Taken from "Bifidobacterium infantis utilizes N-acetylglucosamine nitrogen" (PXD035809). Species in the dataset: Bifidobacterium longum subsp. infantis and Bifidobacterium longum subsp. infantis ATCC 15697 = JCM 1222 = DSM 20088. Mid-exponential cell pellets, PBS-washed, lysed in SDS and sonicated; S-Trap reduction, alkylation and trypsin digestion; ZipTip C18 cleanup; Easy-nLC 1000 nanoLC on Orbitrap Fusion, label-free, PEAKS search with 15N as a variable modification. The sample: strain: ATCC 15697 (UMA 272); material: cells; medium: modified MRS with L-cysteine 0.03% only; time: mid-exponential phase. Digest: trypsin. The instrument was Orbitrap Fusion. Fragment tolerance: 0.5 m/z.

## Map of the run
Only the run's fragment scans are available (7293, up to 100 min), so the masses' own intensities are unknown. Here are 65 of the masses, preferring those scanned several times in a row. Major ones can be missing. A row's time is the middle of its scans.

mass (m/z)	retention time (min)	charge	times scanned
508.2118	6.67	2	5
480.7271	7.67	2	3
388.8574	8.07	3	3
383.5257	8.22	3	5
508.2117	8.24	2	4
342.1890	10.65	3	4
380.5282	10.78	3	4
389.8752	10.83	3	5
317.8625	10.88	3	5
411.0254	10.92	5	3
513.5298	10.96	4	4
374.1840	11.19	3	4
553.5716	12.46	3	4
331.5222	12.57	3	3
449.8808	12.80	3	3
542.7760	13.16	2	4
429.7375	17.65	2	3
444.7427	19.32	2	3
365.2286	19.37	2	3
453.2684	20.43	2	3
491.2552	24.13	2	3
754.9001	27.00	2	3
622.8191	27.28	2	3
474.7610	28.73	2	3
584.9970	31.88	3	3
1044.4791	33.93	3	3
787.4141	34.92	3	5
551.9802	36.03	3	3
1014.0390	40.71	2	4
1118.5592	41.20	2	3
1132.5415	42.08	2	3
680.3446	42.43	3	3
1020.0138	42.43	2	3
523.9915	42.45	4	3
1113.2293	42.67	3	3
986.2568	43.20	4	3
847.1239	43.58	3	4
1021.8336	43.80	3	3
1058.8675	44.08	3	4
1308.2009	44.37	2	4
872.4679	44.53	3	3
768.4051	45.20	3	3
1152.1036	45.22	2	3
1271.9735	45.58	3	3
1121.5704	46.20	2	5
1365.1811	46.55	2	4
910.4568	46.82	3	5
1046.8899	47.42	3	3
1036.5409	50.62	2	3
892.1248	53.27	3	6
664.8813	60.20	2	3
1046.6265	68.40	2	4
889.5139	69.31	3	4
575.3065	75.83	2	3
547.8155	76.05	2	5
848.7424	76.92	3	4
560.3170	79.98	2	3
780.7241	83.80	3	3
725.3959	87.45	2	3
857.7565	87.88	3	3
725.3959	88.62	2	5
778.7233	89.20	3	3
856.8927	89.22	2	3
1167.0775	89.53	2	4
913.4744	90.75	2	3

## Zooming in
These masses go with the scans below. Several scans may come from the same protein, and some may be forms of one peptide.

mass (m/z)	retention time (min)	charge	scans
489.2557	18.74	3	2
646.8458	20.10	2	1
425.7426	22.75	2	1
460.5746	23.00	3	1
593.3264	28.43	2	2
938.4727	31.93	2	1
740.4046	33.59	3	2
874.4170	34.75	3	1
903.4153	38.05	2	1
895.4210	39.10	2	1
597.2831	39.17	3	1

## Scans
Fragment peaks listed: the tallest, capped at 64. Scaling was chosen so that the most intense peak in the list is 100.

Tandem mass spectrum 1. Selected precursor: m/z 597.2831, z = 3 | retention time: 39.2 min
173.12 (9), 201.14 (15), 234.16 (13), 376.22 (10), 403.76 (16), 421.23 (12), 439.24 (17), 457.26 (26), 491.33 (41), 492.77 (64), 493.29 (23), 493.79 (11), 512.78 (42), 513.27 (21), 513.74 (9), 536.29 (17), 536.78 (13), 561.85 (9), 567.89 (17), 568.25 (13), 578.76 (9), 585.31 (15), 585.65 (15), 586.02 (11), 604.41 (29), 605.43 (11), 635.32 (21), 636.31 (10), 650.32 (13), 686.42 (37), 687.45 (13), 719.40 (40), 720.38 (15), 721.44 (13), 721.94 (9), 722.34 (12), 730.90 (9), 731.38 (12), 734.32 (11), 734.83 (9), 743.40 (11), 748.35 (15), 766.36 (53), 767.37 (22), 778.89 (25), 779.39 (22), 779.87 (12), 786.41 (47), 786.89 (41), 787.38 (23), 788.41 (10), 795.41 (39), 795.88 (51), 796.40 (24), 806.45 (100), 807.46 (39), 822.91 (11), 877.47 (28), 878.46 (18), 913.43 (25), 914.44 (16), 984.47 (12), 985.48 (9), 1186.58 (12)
Labelled peaks:
  234.16 y2
  376.22 y4
  491.33 y5
  604.41 y6
  719.40 y7
  806.45 y8
  403.76 y8++
  877.47 y9
  439.24 y9++
  512.78 y10++
  578.76 y11++
  730.90 y14++
  795.41 y15++
  201.14 b2
  635.32 b6
  766.36 b7
  913.43 b8
  457.26 b8++
  984.47 b9
  492.77 b9++
  1186.58 b11
  650.32 b12++
  743.40 b14++
  778.89 b15++
  786.41 y15-H2O++
  748.35 b7-H2O
  734.32 b14-H2O++
  173.12 a2
  536.29 b10++ or a5
  605.43 y6 isotope
  636.31 b6 isotope
  720.38 y7 isotope
  767.37 b7 isotope
  807.46 y8 isotope
  878.46 y9 isotope
  914.44 b8 isotope
  985.48 b9 isotope
Peptide candidates:
  SLESFAMFASDLDAASK (firm, 99%)
From: ATP synthase subunit alpha (atpA, B7GTZ1)

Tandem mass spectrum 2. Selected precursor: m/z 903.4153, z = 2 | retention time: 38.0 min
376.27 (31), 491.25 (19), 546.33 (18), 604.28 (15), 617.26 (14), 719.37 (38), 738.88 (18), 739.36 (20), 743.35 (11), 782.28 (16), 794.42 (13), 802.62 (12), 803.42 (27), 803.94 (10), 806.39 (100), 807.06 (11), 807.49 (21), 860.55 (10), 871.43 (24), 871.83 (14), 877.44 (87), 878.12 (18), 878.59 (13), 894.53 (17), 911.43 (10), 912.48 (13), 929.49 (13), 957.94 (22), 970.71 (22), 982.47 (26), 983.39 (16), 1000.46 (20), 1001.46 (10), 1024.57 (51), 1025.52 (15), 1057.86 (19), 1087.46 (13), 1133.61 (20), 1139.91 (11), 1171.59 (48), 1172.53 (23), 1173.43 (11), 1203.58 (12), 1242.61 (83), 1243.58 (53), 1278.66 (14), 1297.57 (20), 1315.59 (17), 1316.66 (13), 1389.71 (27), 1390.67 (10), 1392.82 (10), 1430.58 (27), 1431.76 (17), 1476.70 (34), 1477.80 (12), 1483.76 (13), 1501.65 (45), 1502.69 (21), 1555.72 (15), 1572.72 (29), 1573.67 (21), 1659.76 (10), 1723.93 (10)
Compared with scan 1, this peptide measures about 15.99 Da heavier. Recurring here: that scan's y4, y5, y6, y7, y8 and y9. Moved by the same mass, divided by the ion's charge: that scan's b7 to 782.28, b8 to 929.49, b9 to 1000.46, y14++ to 738.88, y15++ to 803.42.
Labelled peaks:
  376.27 y4
  491.25 y5
  604.28 y6
  719.37 y7
  806.39 y8
  877.44 y9
  1024.57 y10
  1171.59 y11
  1242.61 y12
  1389.71 y13
  1476.70 y14
  738.88 y14++
  803.42 y15++
  782.28 b7
  929.49 b8
  1000.46 b9
  1087.46 b10
  1315.59 b12
  1430.58 b13
  1501.65 b14
  1572.72 b15
  1659.76 b16
  546.33 b5-H2O
  617.26 b6-H2O
  911.43 b8-H2O
  982.47 b9-H2O
  1297.57 b12-H2O
  1483.76 b14-H2O
  894.53 p-H2O++
  983.39 b9-H2O isotope
  1001.46 b9 isotope
  1025.52 y10 isotope
  1172.53 y11 isotope
  1243.58 y12 isotope
  1316.66 b12 isotope
  1390.67 y13 isotope
  1431.76 b13 isotope
  1477.80 y14 isotope
  1502.69 b14 isotope
  1573.67 b15 isotope
Peptide candidates:
  SLESFAM(+15.99)FASDLDAASK (firm, 99%)
From: ATP synthase subunit alpha (atpA, B7GTZ1)

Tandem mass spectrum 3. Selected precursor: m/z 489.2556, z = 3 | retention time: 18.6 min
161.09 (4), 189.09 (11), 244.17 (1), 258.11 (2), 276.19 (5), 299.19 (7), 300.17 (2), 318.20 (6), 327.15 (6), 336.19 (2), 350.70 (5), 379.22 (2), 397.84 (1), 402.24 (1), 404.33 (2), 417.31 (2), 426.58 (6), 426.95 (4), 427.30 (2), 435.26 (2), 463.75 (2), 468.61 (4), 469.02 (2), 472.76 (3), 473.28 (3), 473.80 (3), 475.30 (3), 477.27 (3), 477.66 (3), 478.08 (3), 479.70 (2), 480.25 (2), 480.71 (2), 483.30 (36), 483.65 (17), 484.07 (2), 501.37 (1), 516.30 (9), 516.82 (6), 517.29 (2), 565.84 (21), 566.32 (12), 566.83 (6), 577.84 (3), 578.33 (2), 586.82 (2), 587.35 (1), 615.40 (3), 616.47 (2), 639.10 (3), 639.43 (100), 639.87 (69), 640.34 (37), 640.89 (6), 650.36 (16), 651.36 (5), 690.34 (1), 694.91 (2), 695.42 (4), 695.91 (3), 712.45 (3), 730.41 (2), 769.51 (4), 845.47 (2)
Labelled peaks:
  276.19 y2
  615.40 y5
  472.76 y9++
  516.30 y10++
  565.84 y11++
  639.43 y12++
  189.09 b2
  435.26 b4
  161.09 a2
  483.30 p-H2O+++
Peptide candidates:
  STFVSGSGKPLEEK (firm, 99%)
From: ATP synthase subunit alpha (atpA, B7GTZ1)

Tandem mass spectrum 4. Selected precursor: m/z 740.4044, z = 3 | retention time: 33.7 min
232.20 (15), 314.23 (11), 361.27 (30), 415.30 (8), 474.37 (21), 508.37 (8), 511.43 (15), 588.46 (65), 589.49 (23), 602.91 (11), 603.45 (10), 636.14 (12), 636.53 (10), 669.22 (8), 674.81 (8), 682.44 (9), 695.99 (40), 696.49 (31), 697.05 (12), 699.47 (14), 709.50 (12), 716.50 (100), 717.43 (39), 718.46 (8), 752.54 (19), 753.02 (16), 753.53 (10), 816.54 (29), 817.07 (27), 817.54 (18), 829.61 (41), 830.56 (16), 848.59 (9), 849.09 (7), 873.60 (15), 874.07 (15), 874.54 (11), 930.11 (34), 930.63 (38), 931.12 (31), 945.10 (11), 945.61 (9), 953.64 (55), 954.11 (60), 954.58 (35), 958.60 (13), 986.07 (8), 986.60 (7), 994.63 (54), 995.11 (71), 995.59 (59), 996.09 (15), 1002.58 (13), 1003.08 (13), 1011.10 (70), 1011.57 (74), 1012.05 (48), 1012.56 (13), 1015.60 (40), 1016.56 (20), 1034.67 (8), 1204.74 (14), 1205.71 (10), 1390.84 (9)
Labelled peaks:
  232.20 y2
  361.27 y3
  474.37 y4
  588.46 y5
  716.50 y6
  829.61 y7
  415.30 y7++
  958.60 y8
  1015.60 y9
  508.37 y9++
  848.59 y16++
  953.64 y18++
  636.14 y18+++
  1011.10 y19++
  674.81 y19+++
  314.23 b3
  709.50 b7
  1034.67 b10
  1204.74 b12
  602.91 b12++
  1390.84 b14
  695.99 b14++
  752.54 b15++
  816.54 b16++
  873.60 b17++
  930.11 b18++
  994.63 b19++
  699.47 y6-NH3
  589.49 y5 isotope
  717.43 y6 isotope
  830.56 y7 isotope
  1016.56 y9 isotope
  1205.71 b12 isotope
Peptide candidates:
  VVDPLGKPIDGLGEIQNIEGR (firm, 99%)
From: ATP synthase subunit alpha (atpA, B7GTZ1)

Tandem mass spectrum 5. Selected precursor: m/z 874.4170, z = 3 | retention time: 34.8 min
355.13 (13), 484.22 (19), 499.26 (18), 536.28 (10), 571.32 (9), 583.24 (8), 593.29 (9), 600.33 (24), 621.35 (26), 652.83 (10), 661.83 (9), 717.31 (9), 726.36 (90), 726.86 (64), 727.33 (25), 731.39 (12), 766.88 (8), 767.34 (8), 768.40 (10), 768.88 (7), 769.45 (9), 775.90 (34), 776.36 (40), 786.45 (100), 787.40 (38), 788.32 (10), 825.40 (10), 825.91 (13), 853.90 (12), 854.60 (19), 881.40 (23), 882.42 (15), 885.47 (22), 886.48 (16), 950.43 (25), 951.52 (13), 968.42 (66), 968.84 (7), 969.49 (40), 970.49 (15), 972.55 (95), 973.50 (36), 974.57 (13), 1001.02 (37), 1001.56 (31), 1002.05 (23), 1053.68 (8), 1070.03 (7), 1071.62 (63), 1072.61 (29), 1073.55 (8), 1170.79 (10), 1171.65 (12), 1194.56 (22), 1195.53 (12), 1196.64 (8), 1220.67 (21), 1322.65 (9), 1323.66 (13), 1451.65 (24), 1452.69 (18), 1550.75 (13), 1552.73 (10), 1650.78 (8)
Labelled peaks:
  499.26 y5
  600.33 y6
  786.45 y7
  885.47 y8
  972.55 y9
  1071.62 y10
  536.28 y10++
  1170.79 y11
  1001.02 y18++
  484.22 b4
  621.35 b5
  881.40 b7
  968.42 b8
  1194.56 b10
  1322.65 b11
  661.83 b11++
  1451.65 b12
  726.36 b12++
  1550.75 b13
  775.90 b13++
  825.40 b14++
  583.24 y6-NH3
  768.40 y7-H2O
  950.43 b8-H2O
  652.83 b11-H2O++
  717.31 b12-H2O++
  766.88 b13-H2O++
  593.29 a5
  787.40 y7 isotope
  882.42 b7 isotope
  886.48 y8 isotope
  951.52 b8-H2O isotope
  973.50 y9 isotope
  1072.61 y10 isotope
  1195.53 b10 isotope
  1452.69 b12 isotope
Peptide candidates:
  (-17.03)-QPQFHPYSPEQEVVSVWTGTHGK (firm, 99%)
From: ATP synthase subunit alpha (atpA, B7GTZ1)

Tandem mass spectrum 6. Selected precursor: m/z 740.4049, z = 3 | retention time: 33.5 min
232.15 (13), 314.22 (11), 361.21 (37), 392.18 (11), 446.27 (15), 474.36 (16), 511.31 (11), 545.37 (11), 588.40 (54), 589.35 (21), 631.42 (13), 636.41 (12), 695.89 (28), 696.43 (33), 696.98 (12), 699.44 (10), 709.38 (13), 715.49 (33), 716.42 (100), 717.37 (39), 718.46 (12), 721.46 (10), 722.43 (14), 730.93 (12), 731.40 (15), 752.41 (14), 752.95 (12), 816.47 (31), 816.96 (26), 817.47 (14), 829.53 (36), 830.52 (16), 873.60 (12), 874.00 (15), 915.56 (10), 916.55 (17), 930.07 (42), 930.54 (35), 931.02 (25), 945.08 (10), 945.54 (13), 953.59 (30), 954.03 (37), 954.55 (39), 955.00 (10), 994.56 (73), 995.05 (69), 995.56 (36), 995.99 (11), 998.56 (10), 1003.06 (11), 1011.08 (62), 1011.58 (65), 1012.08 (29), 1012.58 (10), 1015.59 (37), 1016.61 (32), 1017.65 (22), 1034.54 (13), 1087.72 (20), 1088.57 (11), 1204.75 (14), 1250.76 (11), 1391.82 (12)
The same precursor as scan 4 and at about the same time. Shared peaks include scan 4's y4, y5, y6, y7, y9, y18++, y18+++ and y19++.
Labelled peaks:
  232.15 y2
  361.21 y3
  474.36 y4
  588.40 y5
  716.42 y6
  829.53 y7
  1015.59 y9
  953.59 y18++
  636.41 y18+++
  1011.08 y19++
  314.22 b3
  709.38 b7
  1034.54 b10
  1204.75 b12
  631.42 b13++
  695.89 b14++
  752.41 b15++
  816.47 b16++
  873.60 b17++
  930.07 b18++
  994.56 b19++
  699.44 y6-NH3
  998.56 y9-NH3
  589.35 y5 isotope
  717.37 y6 isotope
  830.52 y7 isotope
Peptide candidates:
  VVDPLGKPIDGLGEIQNIEGR (firm, 99%)
From: ATP synthase subunit alpha (atpA, B7GTZ1)

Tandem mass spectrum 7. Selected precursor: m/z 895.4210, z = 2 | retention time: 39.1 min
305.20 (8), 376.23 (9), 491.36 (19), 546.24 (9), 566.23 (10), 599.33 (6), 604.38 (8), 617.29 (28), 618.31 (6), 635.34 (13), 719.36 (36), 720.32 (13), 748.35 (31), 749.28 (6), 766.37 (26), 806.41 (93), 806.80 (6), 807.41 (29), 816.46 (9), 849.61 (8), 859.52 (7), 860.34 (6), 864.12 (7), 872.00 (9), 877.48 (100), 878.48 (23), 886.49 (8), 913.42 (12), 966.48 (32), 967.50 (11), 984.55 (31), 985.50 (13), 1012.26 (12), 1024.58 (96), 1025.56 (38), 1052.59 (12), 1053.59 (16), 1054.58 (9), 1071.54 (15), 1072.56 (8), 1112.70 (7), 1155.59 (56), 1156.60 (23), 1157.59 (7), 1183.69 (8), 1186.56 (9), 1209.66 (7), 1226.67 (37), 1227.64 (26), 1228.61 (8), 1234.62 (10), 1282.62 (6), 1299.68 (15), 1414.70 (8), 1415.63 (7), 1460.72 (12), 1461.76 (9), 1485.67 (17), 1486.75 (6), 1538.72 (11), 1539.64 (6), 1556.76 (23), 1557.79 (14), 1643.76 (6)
The same neutral mass as scan 1, at another charge and at about the same time. The peaks in common include that scan's b9, b11, y4, y5, y6, y7, y8 and y9.
Labelled peaks:
  305.20 y3
  376.23 y4
  491.36 y5
  604.38 y6
  719.36 y7
  806.41 y8
  877.48 y9
  1024.58 y10
  1155.59 y11
  1226.67 y12
  1460.72 y14
  635.34 b6
  766.37 b7
  913.42 b8
  984.55 b9
  1071.54 b10
  1186.56 b11
  1299.68 b12
  1414.70 b13
  1485.67 b14
  1556.76 b15
  1643.76 b16
  859.52 y9-H2O
  1209.66 y12-NH3
  546.24 b5-H2O
  617.29 b6-H2O
  748.35 b7-H2O
  966.48 b9-H2O
  1053.59 b10-H2O
  1282.62 b12-NH3
  1538.72 b15-H2O
  886.49 p-H2O++
  720.32 y7 isotope
  749.28 b7-H2O isotope
  878.48 y9 isotope
  967.50 b9-H2O isotope
  985.50 b9 isotope
  1025.56 y10 isotope
  1054.58 b10-H2O isotope
  1072.56 b10 isotope
  1156.60 y11 isotope
  1227.64 y12 isotope
  1415.63 b13 isotope
  1461.76 y14 isotope
  1486.75 b14 isotope
  1539.64 b15-H2O isotope
  1557.79 b15 isotope
Peptide candidates:
  SLESFAMFASDLDAASK (firm, 99%)
From: ATP synthase subunit alpha (atpA, B7GTZ1)

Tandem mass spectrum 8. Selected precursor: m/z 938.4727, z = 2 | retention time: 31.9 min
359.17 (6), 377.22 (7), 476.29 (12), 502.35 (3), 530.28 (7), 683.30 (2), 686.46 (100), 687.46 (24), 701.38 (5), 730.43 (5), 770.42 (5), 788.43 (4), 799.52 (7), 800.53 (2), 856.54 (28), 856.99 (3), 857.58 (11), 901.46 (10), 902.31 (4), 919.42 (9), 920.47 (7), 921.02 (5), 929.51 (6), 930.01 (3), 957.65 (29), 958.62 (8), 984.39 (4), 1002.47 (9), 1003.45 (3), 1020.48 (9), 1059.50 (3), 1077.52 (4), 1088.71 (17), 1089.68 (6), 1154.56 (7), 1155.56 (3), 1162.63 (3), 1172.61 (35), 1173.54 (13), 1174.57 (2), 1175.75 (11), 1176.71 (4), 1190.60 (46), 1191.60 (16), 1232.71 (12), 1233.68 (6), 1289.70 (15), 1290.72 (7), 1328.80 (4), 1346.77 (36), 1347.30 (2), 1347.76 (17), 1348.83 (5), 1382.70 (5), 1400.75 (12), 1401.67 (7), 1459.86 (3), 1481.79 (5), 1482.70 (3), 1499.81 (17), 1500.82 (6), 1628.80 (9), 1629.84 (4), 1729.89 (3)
Labelled peaks:
  377.22 y3
  476.29 y4
  686.46 y6
  799.52 y7
  856.54 y8
  957.65 y9
  1088.71 y10
  1175.75 y11
  1232.71 y12
  1289.70 y13
  1346.77 y14
  1459.86 y15
  730.43 y15++
  530.28 b5
  701.38 b8
  788.43 b9
  919.42 b10
  1020.48 b11
  1077.52 b12
  1190.60 b13
  1400.75 b15
  1499.81 b16
  1628.80 b17
  1729.89 b18
  359.17 y3-H2O
  1328.80 y14-H2O
  683.30 b8-H2O
  770.42 b9-H2O
  901.46 b10-H2O
  1002.47 b11-H2O
  1059.50 b12-H2O
  1172.61 b13-H2O
  1382.70 b15-H2O
  1481.79 b16-H2O
  502.35 a5
  1162.63 a13
  929.51 p-H2O++
  687.46 y6 isotope
  800.53 y7 isotope
  902.31 b10-H2O isotope
  958.62 y9 isotope
  1003.45 b11-H2O isotope
  1089.68 y10 isotope
  1173.54 b13-H2O isotope
  1176.71 y11 isotope
  1191.60 b13 isotope
  1233.68 y12 isotope
  1290.72 y13 isotope
  1401.67 b15 isotope
  1482.70 b16-H2O isotope
  1500.82 b16 isotope
  1629.84 b17 isotope
Peptide candidates:
  VSDDLGGGSMTGLPIVETK (firm, 99%)
From: ATP synthase subunit alpha (atpA, B7GTZ1)

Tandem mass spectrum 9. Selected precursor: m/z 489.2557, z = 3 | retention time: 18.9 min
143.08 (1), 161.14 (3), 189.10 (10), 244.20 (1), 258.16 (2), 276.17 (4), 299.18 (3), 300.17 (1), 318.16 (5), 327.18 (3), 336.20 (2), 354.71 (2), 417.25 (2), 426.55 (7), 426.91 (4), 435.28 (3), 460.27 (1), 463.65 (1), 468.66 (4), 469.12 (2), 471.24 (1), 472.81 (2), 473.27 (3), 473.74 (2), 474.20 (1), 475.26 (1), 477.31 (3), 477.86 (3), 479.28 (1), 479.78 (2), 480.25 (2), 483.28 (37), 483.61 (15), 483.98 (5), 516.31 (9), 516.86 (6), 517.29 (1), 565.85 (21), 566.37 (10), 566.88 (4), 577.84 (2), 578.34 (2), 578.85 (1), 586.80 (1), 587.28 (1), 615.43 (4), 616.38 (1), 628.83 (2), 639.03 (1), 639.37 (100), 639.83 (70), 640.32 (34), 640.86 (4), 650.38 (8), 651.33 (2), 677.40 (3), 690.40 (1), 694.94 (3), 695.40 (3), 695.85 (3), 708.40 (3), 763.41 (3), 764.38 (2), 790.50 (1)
Same precursor as scan 3 and at about the same time. Shared peaks include scan 3's b2, b4, y2, y5, y9++, y10++, y11++ and y12++.
Labelled peaks:
  276.17 y2
  615.43 y5
  472.81 y9++
  516.31 y10++
  565.85 y11++
  639.37 y12++
  189.10 b2
  435.28 b4
  318.16 b3-H2O
  161.14 a2
  483.28 p-H2O+++
  616.38 y5 isotope
Peptide candidates:
  STFVSGSGKPLEEK (firm, 99%)
From: ATP synthase subunit alpha (atpA, B7GTZ1)

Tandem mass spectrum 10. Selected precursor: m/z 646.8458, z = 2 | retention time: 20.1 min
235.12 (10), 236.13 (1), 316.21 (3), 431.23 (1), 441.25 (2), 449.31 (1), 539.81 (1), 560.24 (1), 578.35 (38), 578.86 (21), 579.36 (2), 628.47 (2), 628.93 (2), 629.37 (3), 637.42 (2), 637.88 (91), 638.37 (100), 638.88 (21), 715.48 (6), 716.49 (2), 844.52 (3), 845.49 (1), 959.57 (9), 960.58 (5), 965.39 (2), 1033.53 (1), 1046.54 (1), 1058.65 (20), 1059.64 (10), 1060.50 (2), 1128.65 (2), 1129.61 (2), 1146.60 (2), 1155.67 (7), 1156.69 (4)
Labelled peaks:
  715.48 y7
  844.52 y8
  959.57 y9
  1058.65 y10
  1155.67 y11
  235.12 b2
  1033.53 b10
  1146.60 b11
  316.21 b3-H2O
  431.23 b4-H2O
  1128.65 b11-H2O
  578.35 b5 or y11++
  637.88 p-H2O++
  716.49 y7 isotope
  845.49 y8 isotope
  960.58 y9 isotope
  1059.64 y10 isotope
  1156.69 y11 isotope
Peptide candidates:
  HPVDEPLSTGLK (firm, 99%)
From: ATP synthase subunit alpha (atpA, B7GTZ1)

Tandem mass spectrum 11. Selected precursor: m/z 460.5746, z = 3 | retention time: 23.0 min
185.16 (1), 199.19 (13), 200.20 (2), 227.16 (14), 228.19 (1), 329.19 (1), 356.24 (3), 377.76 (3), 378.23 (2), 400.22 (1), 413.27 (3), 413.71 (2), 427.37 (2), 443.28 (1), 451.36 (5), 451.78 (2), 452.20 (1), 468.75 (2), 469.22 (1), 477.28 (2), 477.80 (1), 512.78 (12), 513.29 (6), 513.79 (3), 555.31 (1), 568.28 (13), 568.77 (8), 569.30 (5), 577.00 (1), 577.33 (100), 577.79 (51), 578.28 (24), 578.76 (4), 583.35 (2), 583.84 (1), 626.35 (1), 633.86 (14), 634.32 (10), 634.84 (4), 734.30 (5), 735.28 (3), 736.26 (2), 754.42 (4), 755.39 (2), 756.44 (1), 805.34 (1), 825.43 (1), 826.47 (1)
Labelled peaks:
  754.42 y6
  377.76 y6++
  413.27 y7++
  512.78 y9++
  577.33 y10++
  633.86 y11++
  227.16 b2
  356.24 b3
  427.37 b4
  568.28 y10-H2O++
  199.19 a2
  755.39 y6 isotope
Peptide candidates:
  ILEAQAPDVMHR (firm, 99%)
From: ATP synthase subunit alpha (atpA, B7GTZ1)

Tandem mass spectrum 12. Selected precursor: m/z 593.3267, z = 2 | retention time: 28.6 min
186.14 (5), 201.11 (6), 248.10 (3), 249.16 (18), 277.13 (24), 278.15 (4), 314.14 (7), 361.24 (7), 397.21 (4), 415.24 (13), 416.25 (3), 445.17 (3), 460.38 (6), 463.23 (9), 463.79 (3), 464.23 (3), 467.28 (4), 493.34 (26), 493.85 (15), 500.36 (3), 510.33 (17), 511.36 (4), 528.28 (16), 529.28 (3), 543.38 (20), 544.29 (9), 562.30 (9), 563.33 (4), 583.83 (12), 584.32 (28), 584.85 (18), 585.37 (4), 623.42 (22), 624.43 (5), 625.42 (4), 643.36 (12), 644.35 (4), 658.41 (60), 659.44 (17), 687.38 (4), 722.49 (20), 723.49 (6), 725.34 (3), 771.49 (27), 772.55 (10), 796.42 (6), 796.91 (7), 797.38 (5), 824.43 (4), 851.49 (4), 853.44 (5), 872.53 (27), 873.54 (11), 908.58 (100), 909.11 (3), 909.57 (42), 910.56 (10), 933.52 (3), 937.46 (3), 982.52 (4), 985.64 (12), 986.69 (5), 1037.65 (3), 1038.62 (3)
Labelled peaks:
  543.38 y5
  658.41 y6
  771.49 y7
  872.53 y8
  985.64 y9
  493.34 y9++
  201.11 b2
  314.14 b3
  415.24 b4
  528.28 b5
  643.36 b6
  397.21 b4-H2O
  510.33 b5-H2O
  722.49 b7-H2O
  500.36 a5
  584.32 p-H2O++
  416.25 b4 isotope
  511.36 b5-H2O isotope
  529.28 b5 isotope
  544.29 y5 isotope
  644.35 b6 isotope
  659.44 y6 isotope
  723.49 b7-H2O isotope
  772.55 y7 isotope
  873.54 y8 isotope
  986.69 y9 isotope
Peptide candidates:
  AELTIDPASIR (firm, 99%)
From: ATP synthase subunit alpha (atpA, B7GTZ1)

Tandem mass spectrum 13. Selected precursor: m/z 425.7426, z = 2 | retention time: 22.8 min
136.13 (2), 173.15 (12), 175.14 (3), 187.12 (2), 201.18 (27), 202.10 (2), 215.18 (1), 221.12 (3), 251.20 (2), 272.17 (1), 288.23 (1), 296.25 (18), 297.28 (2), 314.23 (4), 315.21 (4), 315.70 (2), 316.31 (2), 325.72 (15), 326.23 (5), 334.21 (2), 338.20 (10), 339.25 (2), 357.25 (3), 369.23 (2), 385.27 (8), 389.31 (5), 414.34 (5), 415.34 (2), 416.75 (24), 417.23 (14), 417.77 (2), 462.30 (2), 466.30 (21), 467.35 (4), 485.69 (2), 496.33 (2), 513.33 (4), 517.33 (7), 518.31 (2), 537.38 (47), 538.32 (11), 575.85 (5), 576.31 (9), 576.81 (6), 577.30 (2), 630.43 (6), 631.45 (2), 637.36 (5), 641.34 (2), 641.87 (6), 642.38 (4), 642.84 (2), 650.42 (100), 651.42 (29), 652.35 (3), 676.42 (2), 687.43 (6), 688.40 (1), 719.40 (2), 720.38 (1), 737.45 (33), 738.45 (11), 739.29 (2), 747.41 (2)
Labelled peaks:
  175.14 y1
  338.20 y2
  466.30 y3
  537.38 y4
  650.42 y5
  325.72 y5++
  737.45 y6
  201.18 b2
  314.23 b3
  385.27 b4
  513.33 b5
  676.42 b6
  719.40 y6-H2O
  296.25 b3-H2O
  173.15 a2
  357.25 a4
  416.75 p-H2O++
  136.13 immonium Y
  467.35 y3 isotope
  538.32 y4 isotope
  651.42 y5 isotope
  738.45 y6 isotope
Peptide candidates:
  ISLAQYR (firm, 99%)
From: ATP synthase subunit alpha (atpA, B7GTZ1)

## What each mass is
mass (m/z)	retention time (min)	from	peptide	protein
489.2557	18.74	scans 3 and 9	STFVSGSGKPLEEK	atpA
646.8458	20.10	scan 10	HPVDEPLSTGLK	atpA
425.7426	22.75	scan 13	ISLAQYR	atpA
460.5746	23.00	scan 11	ILEAQAPDVMHR	atpA
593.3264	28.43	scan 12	AELTIDPASIR	atpA
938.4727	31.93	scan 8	VSDDLGGGSMTGLPIVETK	atpA
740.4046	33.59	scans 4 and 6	VVDPLGKPIDGLGEIQNIEGR	atpA
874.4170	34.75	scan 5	(-17.03)-QPQFHPYSPEQEVVSVWTGTHGK	atpA
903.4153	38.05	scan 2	SLESFAM(+15.99)FASDLDAASK	atpA
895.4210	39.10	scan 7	SLESFAMFASDLDAASK	atpA
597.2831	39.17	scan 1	SLESFAMFASDLDAASK	atpA

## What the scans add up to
- Scans 1, 2, 3, 4, 5, 6, 7, 8, 9, 10, 11, 12 and 13: 9 peptides of ATP synthase subunit alpha (atpA, B7GTZ1). These scans cover residues 2-12, 111-131, 133-156, 317-335, 397-420, 435-457 and 510-523 of its 543 residues.